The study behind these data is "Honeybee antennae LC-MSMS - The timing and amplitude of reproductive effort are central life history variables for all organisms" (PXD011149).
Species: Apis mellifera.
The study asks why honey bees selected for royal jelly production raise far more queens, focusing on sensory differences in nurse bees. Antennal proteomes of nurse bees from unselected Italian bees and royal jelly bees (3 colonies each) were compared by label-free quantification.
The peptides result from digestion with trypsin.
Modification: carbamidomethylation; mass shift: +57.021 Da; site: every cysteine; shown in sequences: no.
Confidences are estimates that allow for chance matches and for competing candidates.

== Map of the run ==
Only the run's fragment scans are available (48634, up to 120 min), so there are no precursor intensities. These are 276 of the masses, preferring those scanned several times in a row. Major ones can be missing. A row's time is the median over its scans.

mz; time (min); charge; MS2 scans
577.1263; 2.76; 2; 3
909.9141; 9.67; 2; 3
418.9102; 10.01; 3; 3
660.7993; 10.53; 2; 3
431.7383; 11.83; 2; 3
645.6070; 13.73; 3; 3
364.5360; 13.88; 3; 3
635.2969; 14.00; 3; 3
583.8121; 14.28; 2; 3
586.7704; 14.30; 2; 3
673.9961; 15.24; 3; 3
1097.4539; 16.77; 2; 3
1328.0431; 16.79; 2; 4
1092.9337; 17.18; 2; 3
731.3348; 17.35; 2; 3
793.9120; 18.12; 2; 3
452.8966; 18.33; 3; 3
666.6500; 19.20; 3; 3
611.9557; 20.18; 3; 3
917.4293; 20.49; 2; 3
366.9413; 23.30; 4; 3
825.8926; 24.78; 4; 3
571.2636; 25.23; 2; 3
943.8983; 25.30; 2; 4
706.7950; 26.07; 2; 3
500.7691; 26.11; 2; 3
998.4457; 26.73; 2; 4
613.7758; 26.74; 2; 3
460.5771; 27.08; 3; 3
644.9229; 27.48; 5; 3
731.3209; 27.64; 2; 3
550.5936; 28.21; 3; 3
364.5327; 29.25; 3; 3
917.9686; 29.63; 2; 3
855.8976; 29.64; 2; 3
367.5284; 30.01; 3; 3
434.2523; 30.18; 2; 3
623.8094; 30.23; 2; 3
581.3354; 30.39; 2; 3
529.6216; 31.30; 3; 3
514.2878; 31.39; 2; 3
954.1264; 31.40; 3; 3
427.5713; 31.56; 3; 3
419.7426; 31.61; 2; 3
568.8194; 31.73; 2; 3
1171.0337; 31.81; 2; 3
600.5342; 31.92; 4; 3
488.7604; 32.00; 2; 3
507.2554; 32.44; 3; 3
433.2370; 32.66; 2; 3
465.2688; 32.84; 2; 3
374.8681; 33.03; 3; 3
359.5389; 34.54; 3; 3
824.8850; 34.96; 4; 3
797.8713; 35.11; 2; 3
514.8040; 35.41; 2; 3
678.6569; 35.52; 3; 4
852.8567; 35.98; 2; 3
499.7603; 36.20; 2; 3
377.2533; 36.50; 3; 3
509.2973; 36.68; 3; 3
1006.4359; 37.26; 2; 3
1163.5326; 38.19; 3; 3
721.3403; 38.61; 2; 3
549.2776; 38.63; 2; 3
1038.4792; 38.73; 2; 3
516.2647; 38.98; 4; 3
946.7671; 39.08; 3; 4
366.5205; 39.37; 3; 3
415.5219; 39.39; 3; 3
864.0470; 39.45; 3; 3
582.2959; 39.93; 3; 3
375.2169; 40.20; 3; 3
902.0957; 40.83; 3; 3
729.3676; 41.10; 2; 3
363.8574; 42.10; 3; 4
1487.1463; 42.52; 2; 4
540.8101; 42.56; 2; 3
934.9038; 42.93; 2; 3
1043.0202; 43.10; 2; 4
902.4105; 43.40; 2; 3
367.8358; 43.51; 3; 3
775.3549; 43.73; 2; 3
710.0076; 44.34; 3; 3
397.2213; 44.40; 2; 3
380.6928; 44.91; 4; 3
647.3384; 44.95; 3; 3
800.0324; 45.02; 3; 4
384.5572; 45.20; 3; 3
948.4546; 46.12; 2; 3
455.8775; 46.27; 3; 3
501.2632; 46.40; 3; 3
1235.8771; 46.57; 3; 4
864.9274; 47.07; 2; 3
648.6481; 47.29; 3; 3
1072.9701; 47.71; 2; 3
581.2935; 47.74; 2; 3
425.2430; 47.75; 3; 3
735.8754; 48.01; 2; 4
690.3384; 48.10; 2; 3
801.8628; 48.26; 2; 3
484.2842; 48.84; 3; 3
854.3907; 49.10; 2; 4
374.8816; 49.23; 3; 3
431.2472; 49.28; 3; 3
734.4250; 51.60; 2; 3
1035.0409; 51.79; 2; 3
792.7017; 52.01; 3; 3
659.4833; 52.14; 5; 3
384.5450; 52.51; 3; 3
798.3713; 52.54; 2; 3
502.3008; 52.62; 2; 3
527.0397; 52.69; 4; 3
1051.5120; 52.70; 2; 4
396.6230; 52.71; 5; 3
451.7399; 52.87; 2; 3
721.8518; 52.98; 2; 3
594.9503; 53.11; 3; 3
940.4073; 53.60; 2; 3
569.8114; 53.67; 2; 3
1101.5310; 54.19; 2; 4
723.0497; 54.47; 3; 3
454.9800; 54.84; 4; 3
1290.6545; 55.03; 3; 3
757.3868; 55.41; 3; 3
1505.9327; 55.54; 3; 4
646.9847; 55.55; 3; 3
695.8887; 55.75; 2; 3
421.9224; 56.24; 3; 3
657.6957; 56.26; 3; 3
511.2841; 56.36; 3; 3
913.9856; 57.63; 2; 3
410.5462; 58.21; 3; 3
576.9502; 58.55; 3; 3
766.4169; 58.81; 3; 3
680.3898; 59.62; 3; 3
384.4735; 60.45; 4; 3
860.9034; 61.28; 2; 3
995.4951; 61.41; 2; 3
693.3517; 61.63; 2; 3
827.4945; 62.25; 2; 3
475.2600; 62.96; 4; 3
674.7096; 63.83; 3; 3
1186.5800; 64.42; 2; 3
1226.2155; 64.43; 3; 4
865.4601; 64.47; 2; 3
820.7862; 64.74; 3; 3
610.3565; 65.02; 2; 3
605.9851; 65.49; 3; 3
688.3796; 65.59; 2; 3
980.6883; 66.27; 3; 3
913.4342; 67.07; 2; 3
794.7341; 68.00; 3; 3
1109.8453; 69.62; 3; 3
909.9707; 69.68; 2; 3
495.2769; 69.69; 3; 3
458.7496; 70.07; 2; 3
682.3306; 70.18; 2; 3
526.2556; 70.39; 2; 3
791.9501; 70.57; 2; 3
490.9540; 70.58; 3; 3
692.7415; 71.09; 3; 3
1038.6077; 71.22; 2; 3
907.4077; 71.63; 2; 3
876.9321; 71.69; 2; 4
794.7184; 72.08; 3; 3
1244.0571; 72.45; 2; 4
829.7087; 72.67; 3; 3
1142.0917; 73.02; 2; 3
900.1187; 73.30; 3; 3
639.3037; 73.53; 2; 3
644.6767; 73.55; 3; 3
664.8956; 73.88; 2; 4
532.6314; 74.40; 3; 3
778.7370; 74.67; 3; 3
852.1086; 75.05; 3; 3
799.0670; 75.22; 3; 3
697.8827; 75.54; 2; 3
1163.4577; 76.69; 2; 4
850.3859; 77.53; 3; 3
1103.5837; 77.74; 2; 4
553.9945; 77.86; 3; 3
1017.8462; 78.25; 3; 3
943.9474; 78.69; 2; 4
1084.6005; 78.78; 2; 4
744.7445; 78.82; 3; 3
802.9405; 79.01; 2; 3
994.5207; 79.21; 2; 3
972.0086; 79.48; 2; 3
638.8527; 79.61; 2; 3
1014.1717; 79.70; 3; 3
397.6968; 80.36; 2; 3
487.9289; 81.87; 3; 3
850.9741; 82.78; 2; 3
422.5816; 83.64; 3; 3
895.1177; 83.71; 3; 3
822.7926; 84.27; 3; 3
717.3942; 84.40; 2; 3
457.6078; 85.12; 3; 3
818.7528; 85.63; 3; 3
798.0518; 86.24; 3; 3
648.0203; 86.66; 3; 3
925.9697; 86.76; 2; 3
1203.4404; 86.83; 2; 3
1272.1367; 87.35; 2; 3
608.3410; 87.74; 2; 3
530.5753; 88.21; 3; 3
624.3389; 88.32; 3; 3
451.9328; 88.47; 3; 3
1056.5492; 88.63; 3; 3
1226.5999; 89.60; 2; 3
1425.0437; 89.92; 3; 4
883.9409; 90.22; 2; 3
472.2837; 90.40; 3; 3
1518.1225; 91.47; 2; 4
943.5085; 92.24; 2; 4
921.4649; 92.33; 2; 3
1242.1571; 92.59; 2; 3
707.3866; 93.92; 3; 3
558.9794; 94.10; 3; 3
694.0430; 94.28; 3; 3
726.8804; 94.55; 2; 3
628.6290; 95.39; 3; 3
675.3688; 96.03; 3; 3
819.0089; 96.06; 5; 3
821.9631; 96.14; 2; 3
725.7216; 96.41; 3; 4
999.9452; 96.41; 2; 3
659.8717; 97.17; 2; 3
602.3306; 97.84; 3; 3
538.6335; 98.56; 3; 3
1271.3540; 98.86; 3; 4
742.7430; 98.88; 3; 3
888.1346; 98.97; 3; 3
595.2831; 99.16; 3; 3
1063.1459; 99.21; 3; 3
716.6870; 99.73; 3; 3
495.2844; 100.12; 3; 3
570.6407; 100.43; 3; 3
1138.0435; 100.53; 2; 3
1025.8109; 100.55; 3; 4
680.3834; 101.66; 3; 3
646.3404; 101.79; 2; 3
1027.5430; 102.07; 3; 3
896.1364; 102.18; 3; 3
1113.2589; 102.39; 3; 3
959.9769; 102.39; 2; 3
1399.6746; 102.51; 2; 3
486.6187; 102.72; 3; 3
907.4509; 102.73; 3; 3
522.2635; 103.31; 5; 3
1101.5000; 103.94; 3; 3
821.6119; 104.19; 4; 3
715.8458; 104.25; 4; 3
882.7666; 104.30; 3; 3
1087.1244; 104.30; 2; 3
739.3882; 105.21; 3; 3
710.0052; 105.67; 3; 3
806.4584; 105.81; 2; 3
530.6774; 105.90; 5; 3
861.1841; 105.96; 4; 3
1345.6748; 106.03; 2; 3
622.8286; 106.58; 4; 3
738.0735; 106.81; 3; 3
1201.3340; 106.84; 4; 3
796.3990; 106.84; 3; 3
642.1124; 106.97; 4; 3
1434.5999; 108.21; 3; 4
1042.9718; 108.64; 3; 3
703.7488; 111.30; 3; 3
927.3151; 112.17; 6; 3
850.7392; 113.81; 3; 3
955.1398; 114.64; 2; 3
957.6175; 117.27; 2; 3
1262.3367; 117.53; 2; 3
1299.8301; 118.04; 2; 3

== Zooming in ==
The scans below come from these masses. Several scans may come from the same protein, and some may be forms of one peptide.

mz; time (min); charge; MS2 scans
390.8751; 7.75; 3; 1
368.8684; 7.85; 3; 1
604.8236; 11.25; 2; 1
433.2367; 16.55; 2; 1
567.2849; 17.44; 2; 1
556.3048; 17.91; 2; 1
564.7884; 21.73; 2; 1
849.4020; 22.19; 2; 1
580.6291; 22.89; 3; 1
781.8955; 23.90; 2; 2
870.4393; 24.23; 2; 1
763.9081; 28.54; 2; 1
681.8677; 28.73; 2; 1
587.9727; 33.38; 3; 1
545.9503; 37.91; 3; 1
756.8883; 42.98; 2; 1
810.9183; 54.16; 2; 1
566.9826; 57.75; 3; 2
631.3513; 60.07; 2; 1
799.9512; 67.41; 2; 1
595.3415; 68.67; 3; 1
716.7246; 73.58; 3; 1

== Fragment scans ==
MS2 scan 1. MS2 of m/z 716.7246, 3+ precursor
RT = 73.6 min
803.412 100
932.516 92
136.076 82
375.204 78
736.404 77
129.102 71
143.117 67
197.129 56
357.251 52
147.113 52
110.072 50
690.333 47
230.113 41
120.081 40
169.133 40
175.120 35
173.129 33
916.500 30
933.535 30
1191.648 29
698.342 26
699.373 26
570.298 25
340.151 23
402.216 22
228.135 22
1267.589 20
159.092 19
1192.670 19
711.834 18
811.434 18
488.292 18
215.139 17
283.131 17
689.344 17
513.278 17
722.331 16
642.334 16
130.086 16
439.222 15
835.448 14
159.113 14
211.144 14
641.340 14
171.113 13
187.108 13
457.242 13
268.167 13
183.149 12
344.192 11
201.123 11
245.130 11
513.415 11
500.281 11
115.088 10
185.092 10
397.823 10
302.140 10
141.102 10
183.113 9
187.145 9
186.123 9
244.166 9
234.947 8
Sequence: KTTTEEIITQAPVFTMPIK
ID confidence: 0.90
Ions assigned: imm F 120.08, y1-H2O 129.10, y1-NH3 130.09, y1 147.11, internal APV 268.17, y3 357.25, b7++ 402.22, y4 488.29, b9-H2O++ 500.28, b6 690.33, y6 736.40, b7 803.41, b8 916.50, y8 932.52

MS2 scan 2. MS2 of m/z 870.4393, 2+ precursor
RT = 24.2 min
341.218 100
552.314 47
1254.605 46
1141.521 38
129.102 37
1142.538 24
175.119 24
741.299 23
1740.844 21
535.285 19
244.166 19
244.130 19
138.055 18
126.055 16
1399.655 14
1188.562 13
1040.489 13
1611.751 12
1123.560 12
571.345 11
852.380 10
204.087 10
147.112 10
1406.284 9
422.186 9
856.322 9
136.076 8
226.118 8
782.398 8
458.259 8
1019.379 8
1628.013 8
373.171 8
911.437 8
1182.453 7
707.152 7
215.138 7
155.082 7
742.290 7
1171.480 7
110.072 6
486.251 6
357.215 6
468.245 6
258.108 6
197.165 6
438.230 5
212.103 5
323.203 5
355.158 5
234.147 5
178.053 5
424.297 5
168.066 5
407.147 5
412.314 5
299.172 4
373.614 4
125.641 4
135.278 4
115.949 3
Sequence: KDEILTEEETPNPPK
ID confidence: 0.99
Ions assigned: y1-H2O 129.10, y1 147.11, internal PN 212.10, internal LT 215.14, b2-H2O 226.12, b2 244.13, y2 244.17, y3 341.22, b3-H2O 355.16, b3 373.17, y4-NH3 438.23, a4 458.26, b4-H2O 468.25, b4 486.25, y5-NH3 535.29, y5 552.31, y7 782.40, y8 911.44, y9 1040.49, y10 1141.52, b10 1188.56, y11 1254.61, b12 1399.66, y14 1611.75

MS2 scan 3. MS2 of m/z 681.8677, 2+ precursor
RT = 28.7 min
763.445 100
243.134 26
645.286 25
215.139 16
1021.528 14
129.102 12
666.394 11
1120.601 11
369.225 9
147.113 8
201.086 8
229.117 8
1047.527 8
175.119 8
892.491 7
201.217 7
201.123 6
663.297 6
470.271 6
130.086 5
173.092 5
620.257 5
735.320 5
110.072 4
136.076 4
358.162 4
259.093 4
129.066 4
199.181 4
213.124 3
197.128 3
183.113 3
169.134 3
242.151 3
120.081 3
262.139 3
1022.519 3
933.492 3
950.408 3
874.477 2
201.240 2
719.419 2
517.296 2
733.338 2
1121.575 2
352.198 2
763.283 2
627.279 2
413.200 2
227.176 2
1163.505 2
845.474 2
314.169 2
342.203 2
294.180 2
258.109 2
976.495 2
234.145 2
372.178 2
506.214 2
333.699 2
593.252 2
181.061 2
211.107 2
Sequence: LEVEEPPVTPPR
ID confidence: 0.99
Ions assigned: internal PV-CO 169.13, y1 175.12, internal VT-H2O 183.11, internal PV 197.13, internal VT 201.12, internal EV-H2O 211.11, a2 215.14, internal EV 229.12, b2 243.13, internal EE 259.09, internal PPV 294.18, y6++ 333.70, b3 342.20, y3-NH3 352.20, internal EVE 358.16, y3 369.23, y4 470.27, y6 666.39, y7 763.45, y8-H2O 874.48, y8 892.49, b9-H2O 976.50, y9 1021.53, y10 1120.60

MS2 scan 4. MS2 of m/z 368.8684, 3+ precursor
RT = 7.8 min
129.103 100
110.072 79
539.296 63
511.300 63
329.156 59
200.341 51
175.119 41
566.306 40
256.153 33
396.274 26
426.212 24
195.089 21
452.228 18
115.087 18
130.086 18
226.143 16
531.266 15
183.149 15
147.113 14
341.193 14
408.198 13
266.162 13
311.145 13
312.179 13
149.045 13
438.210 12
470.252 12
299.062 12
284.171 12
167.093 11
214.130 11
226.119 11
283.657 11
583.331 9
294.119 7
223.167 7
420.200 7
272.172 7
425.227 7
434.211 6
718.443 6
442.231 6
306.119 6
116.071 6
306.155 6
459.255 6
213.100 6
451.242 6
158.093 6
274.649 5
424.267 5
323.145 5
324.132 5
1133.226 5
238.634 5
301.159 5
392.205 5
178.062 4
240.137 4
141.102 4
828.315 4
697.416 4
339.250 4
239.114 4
Sequence: DGRPIPQGHK
ID confidence: 0.99
Ions assigned: imm H 110.07, y1-H2O 129.10, y1-NH3 130.09, y1 147.11, y2-H2O 266.16, y5++ 283.66, y2 284.17, a3 301.16, b3-H2O 311.15, internal QGH 323.15, b3 329.16, y3 341.19, b4-H2O 408.20, internal PQGH 420.20, internal GRPI 424.27, b4 426.21, y4-H2O 451.24, y4-NH3 452.23, a5 511.30, b5 539.30, y5 566.31

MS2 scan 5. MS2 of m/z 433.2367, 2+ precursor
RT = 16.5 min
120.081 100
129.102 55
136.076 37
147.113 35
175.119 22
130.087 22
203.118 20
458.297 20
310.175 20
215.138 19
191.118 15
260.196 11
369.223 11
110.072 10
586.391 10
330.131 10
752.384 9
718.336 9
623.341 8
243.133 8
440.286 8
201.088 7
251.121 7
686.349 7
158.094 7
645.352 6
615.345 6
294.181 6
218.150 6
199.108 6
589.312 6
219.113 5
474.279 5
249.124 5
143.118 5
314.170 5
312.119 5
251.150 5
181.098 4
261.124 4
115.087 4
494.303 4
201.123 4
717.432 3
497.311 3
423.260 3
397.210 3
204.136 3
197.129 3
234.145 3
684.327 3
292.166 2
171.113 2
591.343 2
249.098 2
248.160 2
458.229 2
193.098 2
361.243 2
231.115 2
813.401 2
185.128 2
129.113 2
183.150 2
Sequence: LEEALYK
ID confidence: 0.99
Ions assigned: y1-H2O 129.10, y1-NH3 130.09, imm Y 136.08, y1 147.11, a2 215.14, b2 243.13, y2-H2O 292.17, y2 310.18, internal EEA-H2O 312.12, internal EAL 314.17, internal EEA 330.13, y3 423.26, y4 494.30, y5 623.34, y6 752.38

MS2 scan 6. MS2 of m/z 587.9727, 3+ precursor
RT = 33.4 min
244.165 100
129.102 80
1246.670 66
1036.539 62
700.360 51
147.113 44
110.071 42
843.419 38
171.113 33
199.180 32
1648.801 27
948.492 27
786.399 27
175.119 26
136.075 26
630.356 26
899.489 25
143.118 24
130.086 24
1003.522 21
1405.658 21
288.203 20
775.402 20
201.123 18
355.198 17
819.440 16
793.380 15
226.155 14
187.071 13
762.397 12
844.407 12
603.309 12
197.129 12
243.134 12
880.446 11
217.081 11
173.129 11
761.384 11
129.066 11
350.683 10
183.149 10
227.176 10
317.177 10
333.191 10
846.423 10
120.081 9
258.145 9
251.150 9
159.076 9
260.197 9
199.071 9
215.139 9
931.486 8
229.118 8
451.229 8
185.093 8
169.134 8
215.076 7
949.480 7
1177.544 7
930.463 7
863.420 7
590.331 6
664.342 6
Sequence: LGESEPLHLEGQVEPK
ID confidence: 0.99
Ions assigned: imm H 110.07, y1-H2O 129.10, y1-NH3 130.09, a2 143.12, y1 147.11, b2 171.11, y2-H2O 226.16, y2 244.17, y3-H2O 355.20, internal PLHLE 590.33, y7 786.40, b8 863.42, y8 899.49, y9 1036.54, y11 1246.67, y15 1648.80

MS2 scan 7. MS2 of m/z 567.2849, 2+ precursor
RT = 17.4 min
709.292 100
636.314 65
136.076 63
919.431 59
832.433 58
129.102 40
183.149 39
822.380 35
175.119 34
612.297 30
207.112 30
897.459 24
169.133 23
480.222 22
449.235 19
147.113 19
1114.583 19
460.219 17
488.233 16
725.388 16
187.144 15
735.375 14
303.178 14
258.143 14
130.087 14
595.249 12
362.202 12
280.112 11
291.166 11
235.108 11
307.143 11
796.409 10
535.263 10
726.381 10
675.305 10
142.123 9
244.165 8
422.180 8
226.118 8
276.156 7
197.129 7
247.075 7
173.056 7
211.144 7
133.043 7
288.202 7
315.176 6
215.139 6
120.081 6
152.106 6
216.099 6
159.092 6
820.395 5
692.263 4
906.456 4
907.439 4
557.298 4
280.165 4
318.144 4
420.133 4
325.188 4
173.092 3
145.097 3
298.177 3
Sequence: LTPINDSSMR
ID confidence: 0.99
Ions assigned: y1 175.12, a2 187.14, b2-H2O 197.13, b2 215.14, internal PIN 325.19, y8++ 460.22, y4 480.22, y5 595.25, y6-NH3 692.26, y6 709.29, y7 822.38, y8 919.43

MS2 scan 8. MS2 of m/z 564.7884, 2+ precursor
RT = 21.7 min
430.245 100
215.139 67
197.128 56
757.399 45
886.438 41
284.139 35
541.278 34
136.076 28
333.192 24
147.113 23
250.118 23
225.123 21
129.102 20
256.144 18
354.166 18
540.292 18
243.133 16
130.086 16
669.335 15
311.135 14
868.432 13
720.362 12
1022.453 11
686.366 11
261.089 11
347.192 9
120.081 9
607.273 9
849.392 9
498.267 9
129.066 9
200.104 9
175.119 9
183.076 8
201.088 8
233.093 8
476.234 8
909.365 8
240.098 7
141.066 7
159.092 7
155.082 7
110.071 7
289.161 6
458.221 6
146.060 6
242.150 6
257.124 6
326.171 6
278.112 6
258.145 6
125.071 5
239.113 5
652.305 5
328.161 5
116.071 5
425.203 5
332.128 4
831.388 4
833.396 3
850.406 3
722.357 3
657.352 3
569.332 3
Sequence: ELEAQQPWK
ID confidence: 0.99
Ions assigned: y1-H2O 129.10, y1-NH3 130.09, y1 147.11, imm W 159.09, internal EA-H2O 183.08, internal AQ 200.10, internal EA 201.09, a2 215.14, b2-H2O 225.12, b2 243.13, internal PW-CO 256.14, internal QQ 257.12, internal PW 284.14, internal AQQ 328.16, y2 333.19, b3-H2O 354.17, b4-H2O 425.20, y3 430.25, y4-H2O 540.29, y4-NH3 541.28, y5-NH3 669.34, y5 686.37, y6 757.40, y7-H2O 868.43, y7 886.44
Another precursor seems to contribute: NYELMEAEK, charge 2, m/z 563.76; its peaks: b2 278.11, y3 347.19, y4 476.23, y5 607.27, y6 720.36

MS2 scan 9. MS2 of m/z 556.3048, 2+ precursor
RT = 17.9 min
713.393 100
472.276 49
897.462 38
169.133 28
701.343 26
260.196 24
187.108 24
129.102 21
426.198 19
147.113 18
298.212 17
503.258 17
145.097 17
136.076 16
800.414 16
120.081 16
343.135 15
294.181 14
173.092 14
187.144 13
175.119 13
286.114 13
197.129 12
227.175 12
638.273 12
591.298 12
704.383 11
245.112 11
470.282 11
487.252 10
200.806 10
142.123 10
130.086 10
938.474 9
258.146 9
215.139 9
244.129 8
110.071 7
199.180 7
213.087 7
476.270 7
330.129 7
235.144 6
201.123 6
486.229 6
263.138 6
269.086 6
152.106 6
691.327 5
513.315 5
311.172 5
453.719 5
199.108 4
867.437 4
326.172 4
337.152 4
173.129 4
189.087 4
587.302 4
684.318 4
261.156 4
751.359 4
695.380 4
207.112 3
Sequence: LTPVNDPDLK
ID confidence: 0.99
Ions assigned: y1-H2O 129.10, y1-NH3 130.09, y1 147.11, a2 187.14, b2-H2O 197.13, b2 215.14, y2 260.20, b3-H2O 294.18, internal PVN 311.17, internal PDL 326.17, internal PVND 426.20, y4 472.28, y5 587.30, internal PVNDPD 638.27, y6-NH3 684.32, y6 701.34, y7 800.41, y8 897.46

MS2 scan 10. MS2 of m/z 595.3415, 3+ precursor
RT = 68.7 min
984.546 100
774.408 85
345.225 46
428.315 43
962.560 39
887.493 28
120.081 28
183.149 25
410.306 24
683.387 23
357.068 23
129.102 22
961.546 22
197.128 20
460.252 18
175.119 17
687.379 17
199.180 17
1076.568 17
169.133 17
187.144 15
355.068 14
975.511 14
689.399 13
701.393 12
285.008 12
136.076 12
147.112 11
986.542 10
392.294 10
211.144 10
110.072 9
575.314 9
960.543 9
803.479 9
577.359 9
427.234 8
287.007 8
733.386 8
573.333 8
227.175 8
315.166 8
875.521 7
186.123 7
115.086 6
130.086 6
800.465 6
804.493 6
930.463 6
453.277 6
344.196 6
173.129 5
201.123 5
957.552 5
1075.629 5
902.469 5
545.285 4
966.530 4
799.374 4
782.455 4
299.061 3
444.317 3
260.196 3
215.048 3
Sequence: GKAPVFTVPLSNIDGLR
ID confidence: 0.99
Ions assigned: b3-H2O++ 120.08, internal PV-CO 169.13, internal TV-CO 173.13, y1 175.12, internal PL-CO 183.15, b2 186.12, internal PV 197.13, internal TV 201.12, internal PL 211.14, internal LSN 315.17, y6++ 344.20, y3 345.23, b5 453.28, y4 460.25, y5 573.33, b7-H2O 683.39, y6 687.38, b7 701.39, y7 774.41, b8-H2O 782.46, b8 800.47, y8 887.49, y9-H2O 966.53, y9 984.55

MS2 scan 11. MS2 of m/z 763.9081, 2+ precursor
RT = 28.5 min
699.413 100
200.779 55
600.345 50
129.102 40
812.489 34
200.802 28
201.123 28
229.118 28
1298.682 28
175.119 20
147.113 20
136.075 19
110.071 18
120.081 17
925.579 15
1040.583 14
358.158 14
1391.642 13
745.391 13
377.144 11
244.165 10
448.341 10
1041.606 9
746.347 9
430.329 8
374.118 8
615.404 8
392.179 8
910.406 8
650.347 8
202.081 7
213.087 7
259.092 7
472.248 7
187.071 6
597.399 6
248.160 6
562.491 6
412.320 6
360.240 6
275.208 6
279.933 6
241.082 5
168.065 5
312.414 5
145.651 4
Sequence: VEEEDLIVAERPK
ID confidence: 0.99
Ions assigned: y1-H2O 129.10, y1 147.11, a2 201.12, b2 229.12, internal EE-H2O 241.08, y2 244.17, internal EE 259.09, b3 358.16, internal EED 374.12, y5 600.35, y6 699.41, y7 812.49, y8 925.58, y11 1298.68

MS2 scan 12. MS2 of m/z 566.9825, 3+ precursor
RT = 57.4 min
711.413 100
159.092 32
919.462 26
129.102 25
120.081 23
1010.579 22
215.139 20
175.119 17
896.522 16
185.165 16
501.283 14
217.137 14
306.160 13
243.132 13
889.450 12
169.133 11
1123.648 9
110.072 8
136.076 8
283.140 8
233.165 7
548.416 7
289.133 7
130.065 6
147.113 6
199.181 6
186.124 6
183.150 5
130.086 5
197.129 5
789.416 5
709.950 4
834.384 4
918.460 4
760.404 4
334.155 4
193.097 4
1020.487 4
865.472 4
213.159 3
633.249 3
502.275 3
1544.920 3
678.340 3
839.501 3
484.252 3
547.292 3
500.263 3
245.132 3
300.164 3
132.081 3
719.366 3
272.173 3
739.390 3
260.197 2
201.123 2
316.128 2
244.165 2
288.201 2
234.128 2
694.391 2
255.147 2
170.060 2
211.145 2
Sequence: IEWFINGKPLPTGAR
ID confidence: 0.99
Ions assigned: imm F 120.08, imm W 159.09, y1 175.12, internal PL-CO 183.15, internal GK 186.12, internal PL 211.15, a2 215.14, b2 243.13, internal NGK 300.16, internal WF-CO 306.16, internal EW 316.13, internal WF 334.16, y5-NH3 484.25, y5 501.28, y7-NH3 694.39, y7 711.41, y8 839.50, y9 896.52, y10 1010.58, y11 1123.65

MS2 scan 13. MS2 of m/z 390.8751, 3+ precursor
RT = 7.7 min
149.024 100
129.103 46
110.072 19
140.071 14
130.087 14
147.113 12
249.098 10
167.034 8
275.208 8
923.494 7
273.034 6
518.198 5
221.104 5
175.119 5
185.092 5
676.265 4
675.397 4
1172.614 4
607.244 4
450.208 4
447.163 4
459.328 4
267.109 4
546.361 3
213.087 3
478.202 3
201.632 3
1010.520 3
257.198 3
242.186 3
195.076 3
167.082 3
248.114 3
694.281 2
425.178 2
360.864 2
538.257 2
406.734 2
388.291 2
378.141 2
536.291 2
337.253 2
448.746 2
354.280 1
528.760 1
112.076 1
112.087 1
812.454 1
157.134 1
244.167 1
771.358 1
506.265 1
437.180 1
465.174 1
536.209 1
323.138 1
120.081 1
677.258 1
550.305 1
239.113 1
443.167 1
Sequence: ETQHESALKK
ID confidence: 0.99
Ions assigned: imm H 110.07, y1-H2O 129.10, y1-NH3 130.09, y1 147.11, b2-H2O 213.09, y2-H2O 257.20, y2 275.21, y3 388.29, y7++ 406.73, internal HESA 425.18, y4 459.33, b4-H2O 478.20, y5 546.36, b5-H2O 607.24, y6 675.40, b6-H2O 694.28, y7 812.45, y8-NH3 923.49

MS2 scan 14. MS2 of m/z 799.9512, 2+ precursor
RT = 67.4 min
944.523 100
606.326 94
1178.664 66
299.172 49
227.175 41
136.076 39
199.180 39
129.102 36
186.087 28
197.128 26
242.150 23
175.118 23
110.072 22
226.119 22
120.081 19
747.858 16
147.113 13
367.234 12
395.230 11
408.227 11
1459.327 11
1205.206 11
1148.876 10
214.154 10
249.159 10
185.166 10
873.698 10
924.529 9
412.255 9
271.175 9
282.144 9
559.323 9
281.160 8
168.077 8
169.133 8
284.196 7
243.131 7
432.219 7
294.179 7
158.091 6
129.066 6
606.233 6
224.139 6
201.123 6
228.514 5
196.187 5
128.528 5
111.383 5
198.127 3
Sequence: QGIILEPQLPTNFK isolated at M+1
ID confidence: 0.99
Ions assigned: imm F 120.08, y1-H2O 129.10, y1 147.11, a2 158.09, b2-H2O 168.08, b2 186.09, internal II-CO 199.18, internal QL-CO 214.15, internal PQ 226.12, internal II 227.18, internal QL 242.15, a3 271.18, b3-H2O 281.16, b3-NH3 282.14, internal GII 284.20, y2 294.18, b3 299.17, b4-NH3 395.23, y3 408.23, b4 412.26, y5 606.33, y8 944.52

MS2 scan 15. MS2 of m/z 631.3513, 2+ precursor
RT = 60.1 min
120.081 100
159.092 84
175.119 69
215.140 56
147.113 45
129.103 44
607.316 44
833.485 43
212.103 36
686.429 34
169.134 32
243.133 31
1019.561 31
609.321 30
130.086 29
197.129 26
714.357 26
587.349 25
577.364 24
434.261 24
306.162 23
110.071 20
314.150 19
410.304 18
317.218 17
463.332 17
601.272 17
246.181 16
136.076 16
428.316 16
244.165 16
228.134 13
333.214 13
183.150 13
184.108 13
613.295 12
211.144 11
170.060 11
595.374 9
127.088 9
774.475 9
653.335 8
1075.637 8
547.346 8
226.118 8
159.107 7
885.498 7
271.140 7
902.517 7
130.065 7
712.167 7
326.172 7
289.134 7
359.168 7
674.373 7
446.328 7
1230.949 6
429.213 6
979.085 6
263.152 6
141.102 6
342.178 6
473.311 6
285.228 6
Sequence: IEWFVNGVAVK
ID confidence: 0.99
Ions assigned: imm F 120.08, y1-H2O 129.10, y1-NH3 130.09, y1 147.11, imm W 159.09, a2 215.14, internal GVA 228.13, b2 243.13, y2 246.18, internal VNG 271.14, y3 317.22, internal NGVA 342.18, b3 429.21, y5 473.31, y6 587.35, y7 686.43, y8 833.49, y9 1019.56

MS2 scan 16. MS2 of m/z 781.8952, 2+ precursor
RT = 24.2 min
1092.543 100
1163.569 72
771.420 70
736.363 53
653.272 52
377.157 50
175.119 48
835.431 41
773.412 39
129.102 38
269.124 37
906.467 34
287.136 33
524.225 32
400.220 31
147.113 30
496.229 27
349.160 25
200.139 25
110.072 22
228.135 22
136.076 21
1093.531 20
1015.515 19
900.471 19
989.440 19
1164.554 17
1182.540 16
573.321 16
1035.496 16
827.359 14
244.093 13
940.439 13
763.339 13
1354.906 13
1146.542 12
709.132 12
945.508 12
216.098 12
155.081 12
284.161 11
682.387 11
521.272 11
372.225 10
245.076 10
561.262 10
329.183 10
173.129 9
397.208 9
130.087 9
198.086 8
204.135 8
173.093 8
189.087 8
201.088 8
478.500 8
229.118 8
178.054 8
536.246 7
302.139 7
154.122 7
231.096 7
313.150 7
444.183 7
Sequence: ATNLAGEAVNTCTIK
ID confidence: 0.99
Ions assigned: y1-H2O 129.10, y1-NH3 130.09, y1 147.11, b2-H2O 155.08, b2 173.09, b3-H2O 269.12, b3 287.14, internal TNL 329.18, a4 372.23, b4 400.22, y4 521.27, y6 736.36, y7 835.43, y8 906.47, y9 1035.50, y10 1092.54, y11-NH3 1146.54, y11 1163.57

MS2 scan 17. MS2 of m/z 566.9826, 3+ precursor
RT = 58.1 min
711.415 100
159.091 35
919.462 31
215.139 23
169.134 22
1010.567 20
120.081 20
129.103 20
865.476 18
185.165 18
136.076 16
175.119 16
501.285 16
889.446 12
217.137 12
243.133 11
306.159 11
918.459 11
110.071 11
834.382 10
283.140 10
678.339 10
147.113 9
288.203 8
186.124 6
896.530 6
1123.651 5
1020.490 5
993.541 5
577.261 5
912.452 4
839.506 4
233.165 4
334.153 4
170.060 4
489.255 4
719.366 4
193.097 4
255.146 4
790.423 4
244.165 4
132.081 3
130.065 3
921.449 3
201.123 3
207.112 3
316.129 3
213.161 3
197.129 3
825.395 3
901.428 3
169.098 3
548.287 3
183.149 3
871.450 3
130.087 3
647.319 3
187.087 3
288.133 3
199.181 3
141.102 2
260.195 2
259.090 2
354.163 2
Same precursor as scan 12. The peaks in common include scan 12's b2, y1, y5, y7, y8, y9, y10 and y11.
Sequence: IEWFINGKPLPTGAR
ID confidence: 0.99
Ions assigned: imm F 120.08, imm W 159.09, y1 175.12, internal GK 186.12, a2 215.14, b2 243.13, internal EW-CO 288.13, internal WF-CO 306.16, internal EW 316.13, internal WF 334.15, y5 501.29, y7 711.42, y8 839.51, y9 896.53, y10-NH3 993.54, y10 1010.57, y11 1123.65

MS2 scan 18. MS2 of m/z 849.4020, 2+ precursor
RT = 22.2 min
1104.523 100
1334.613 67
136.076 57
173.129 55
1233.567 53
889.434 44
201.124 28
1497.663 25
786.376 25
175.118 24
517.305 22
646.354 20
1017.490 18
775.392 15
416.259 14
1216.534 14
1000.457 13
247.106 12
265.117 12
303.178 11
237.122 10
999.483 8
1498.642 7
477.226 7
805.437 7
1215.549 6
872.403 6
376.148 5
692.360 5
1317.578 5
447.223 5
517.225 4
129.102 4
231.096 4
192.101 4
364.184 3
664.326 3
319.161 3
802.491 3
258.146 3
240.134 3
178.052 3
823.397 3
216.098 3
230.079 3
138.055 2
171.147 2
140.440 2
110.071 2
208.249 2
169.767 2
Sequence: SIYTESQNEETLQR
ID confidence: 0.99
Ions assigned: imm Y 136.08, a2 173.13, y1 175.12, b2 201.12, internal SQ 216.10, internal TE 231.10, internal YT-CO 237.12, internal YT-H2O 247.11, internal YT 265.12, y2 303.18, b3 364.18, y3 416.26, b4-H2O 447.22, y4 517.31, y5 646.35, y6 775.39, y7-NH3 872.40, y7 889.43, y8-H2O 999.48, y8-NH3 1000.46, y8 1017.49, y9 1104.52, y10-H2O 1215.55, y10-NH3 1216.53, y10 1233.57, y11-NH3 1317.58, y11 1334.61, y12 1497.66

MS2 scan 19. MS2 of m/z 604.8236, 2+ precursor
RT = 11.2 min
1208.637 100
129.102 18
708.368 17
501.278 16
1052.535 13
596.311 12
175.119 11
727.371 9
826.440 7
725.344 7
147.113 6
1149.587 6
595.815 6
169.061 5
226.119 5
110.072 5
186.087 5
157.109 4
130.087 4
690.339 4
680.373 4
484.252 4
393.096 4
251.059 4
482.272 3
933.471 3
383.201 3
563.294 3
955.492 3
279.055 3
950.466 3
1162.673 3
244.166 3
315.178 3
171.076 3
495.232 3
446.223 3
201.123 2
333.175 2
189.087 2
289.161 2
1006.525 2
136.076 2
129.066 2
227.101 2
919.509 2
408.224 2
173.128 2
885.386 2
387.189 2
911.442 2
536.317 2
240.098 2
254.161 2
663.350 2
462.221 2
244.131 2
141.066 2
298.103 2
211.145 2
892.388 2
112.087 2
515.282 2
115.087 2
Sequence: RPEVPEPQTR
ID confidence: 0.99
Ions assigned: imm R-NH3 112.09, y1-H2O 157.11, y1 175.12, b2 254.16, b3 383.20, b4 482.27, y4-NH3 484.25, y4 501.28, parent-H2O++ 595.82, parent-NH3++ 596.31, a6 680.37, b6 708.37, y6 727.37, y7 826.44, b8 933.47, y9 1052.54, parent 1208.64

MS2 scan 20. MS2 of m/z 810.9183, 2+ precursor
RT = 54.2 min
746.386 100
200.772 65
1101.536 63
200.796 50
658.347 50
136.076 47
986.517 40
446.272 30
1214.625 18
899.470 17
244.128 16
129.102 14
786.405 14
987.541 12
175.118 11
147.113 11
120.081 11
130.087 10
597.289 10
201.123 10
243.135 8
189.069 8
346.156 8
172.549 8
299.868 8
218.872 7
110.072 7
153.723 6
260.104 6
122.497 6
Sequence: SGVYLDSLQPDSLAR
ID confidence: 0.99
Ions assigned: imm Y 136.08, y1 175.12, internal SL 201.12, b3 244.13, y4 446.27, y6 658.35, y7 786.41, y9 986.52, y10 1101.54, y11 1214.63

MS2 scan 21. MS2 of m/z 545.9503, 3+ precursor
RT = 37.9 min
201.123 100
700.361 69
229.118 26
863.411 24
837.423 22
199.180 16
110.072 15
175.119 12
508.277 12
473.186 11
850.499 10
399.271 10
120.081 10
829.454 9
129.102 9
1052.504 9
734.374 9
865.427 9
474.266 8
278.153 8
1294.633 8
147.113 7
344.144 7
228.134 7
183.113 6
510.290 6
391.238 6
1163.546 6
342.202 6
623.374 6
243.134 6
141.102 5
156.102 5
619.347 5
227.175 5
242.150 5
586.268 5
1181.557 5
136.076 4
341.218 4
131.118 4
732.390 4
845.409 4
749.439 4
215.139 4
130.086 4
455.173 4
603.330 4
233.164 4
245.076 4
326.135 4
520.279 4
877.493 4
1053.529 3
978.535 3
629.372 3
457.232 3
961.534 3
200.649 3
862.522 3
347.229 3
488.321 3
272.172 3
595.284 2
Sequence: DLLLESQHPEGLER
ID confidence: 0.99
Ions assigned: imm H 110.07, y1 175.12, internal LL-CO 199.18, a2 201.12, internal LE-CO 215.14, internal LL 227.18, b2 229.12, internal LE 243.13, b3 342.20, y4 474.27, y6 700.36, y7 837.42, y9 1052.50, y10-H2O 1163.55, y10 1181.56, y11 1294.63

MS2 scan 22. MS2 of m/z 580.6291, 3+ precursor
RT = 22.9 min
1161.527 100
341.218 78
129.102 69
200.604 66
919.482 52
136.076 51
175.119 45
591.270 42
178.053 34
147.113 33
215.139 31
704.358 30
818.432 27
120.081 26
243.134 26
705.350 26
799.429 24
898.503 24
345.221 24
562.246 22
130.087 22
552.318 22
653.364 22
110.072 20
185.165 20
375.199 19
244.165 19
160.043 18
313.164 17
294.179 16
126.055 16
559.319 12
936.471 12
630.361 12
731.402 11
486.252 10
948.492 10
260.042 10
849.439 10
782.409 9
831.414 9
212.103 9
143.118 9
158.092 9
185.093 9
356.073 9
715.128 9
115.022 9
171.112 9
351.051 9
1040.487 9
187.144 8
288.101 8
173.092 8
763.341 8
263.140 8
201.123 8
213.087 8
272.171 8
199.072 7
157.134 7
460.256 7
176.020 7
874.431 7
Same neutral mass as scan 2, at another charge. Shared peaks include that scan's b4, y1, y2, y3, y5, y7 and y9.
Sequence: KDEILTEEETPNPPK
ID confidence: 0.99
Ions assigned: y1-H2O 129.10, y1-NH3 130.09, y1 147.11, y3++ 171.11, y2 244.17, y3 341.22, b4 486.25, y5 552.32, y6 653.36, y7 782.41, y9 1040.49

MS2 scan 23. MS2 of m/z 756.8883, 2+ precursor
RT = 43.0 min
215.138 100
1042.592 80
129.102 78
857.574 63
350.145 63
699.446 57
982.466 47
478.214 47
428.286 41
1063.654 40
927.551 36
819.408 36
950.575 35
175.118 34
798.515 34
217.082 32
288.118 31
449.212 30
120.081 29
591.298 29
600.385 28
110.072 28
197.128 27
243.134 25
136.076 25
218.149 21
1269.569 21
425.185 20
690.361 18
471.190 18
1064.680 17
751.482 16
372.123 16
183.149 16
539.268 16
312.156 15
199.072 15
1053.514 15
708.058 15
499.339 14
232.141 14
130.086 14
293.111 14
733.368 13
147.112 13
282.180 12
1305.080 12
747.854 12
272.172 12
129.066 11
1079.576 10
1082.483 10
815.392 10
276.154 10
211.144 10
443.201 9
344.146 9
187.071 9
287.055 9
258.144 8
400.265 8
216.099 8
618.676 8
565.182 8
Sequence: (pyro)-QEMVDEVVTVKPR
ID confidence: 0.99
Ions assigned: y1 175.12, y2 272.17, internal VDE 344.15, b3 372.12, y3 400.27, internal VTVK 428.29, b4 471.19, y4 499.34, y5 600.39, y6 699.45, y7 798.52, y8 927.55, y9 1042.59
Another precursor seems to contribute: EISEAYEVLSDEK, charge 2, m/z 756.36; its peaks: y1 147.11, b2 243.13, y2 276.15, y4 478.21, y5 591.30, y7 819.41, y8 982.47, y9 1053.51

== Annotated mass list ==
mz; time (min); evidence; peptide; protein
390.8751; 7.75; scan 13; ETQHESALKK; Titin (A0A7M7ML53)
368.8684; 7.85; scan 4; DGRPIPQGHK; Titin (A0A7M7ML53)
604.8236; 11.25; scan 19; RPEVPEPQTR; Titin (A0A7M7ML53)
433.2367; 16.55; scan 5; LEEALYK; Titin (A0A7M7ML53)
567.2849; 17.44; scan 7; LTPINDSSMR; Titin (A0A7M7ML53)
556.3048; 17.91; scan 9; LTPVNDPDLK; Titin (A0A7M7ML53)
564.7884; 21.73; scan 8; ELEAQQPWK; Titin (A0A7M7ML53)
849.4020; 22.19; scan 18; SIYTESQNEETLQR; Titin (A0A7M7ML53)
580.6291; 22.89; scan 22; KDEILTEEETPNPPK; Titin (A0A7M7ML53)
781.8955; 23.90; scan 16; ATNLAGEAVNTCTIK; Titin (A0A7M7ML53)
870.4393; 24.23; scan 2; KDEILTEEETPNPPK; Titin (A0A7M7ML53)
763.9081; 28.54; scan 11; VEEEDLIVAERPK; Titin (A0A7M7ML53)
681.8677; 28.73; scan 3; LEVEEPPVTPPR; Titin (A0A7M7ML53)
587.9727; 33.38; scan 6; LGESEPLHLEGQVEPK; Titin (A0A7M7ML53)
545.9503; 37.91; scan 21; DLLLESQHPEGLER; Titin (A0A7M7ML53)
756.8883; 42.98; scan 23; (pyro)-QEMVDEVVTVKPR; Titin (A0A7M7ML53)
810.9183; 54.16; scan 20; SGVYLDSLQPDSLAR; Titin (A0A7M7ML53)
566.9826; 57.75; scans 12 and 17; IEWFINGKPLPTGAR; Titin (A0A7M7ML53)
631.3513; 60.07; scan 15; IEWFVNGVAVK; Titin (A0A7M7ML53)
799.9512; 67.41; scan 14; QGIILEPQLPTNFK isolated at M+1; Titin (A0A7M7ML53)
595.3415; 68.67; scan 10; GKAPVFTVPLSNIDGLR; Titin (A0A7M7ML53)
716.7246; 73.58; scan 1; KTTTEEIITQAPVFTMPIK; Titin (A0A7M7ML53)

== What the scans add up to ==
- Scans 1, 2, 3, 4, 5, 6, 7, 8, 9, 10, 11, 12, 13, 14, 15, 16, 17, 18, 19, 20, 21, 22 and 23: 21 peptides of Titin (LOC551259, A0A7M7ML53). These scans cover residues 6586-6599, 6612-6624, 6853-6866, 6879-6897, 7124-7133, 7146-7158, 7196-7205, 7323-7333, 7366-7380, 7412-7423, 7535-7553, 7988-8002, 8105-8120, 8427-8441, 8488-8497, 8599-8615, 8763-8772, 8835-8848 and 8857-8878 of its 25204 residues.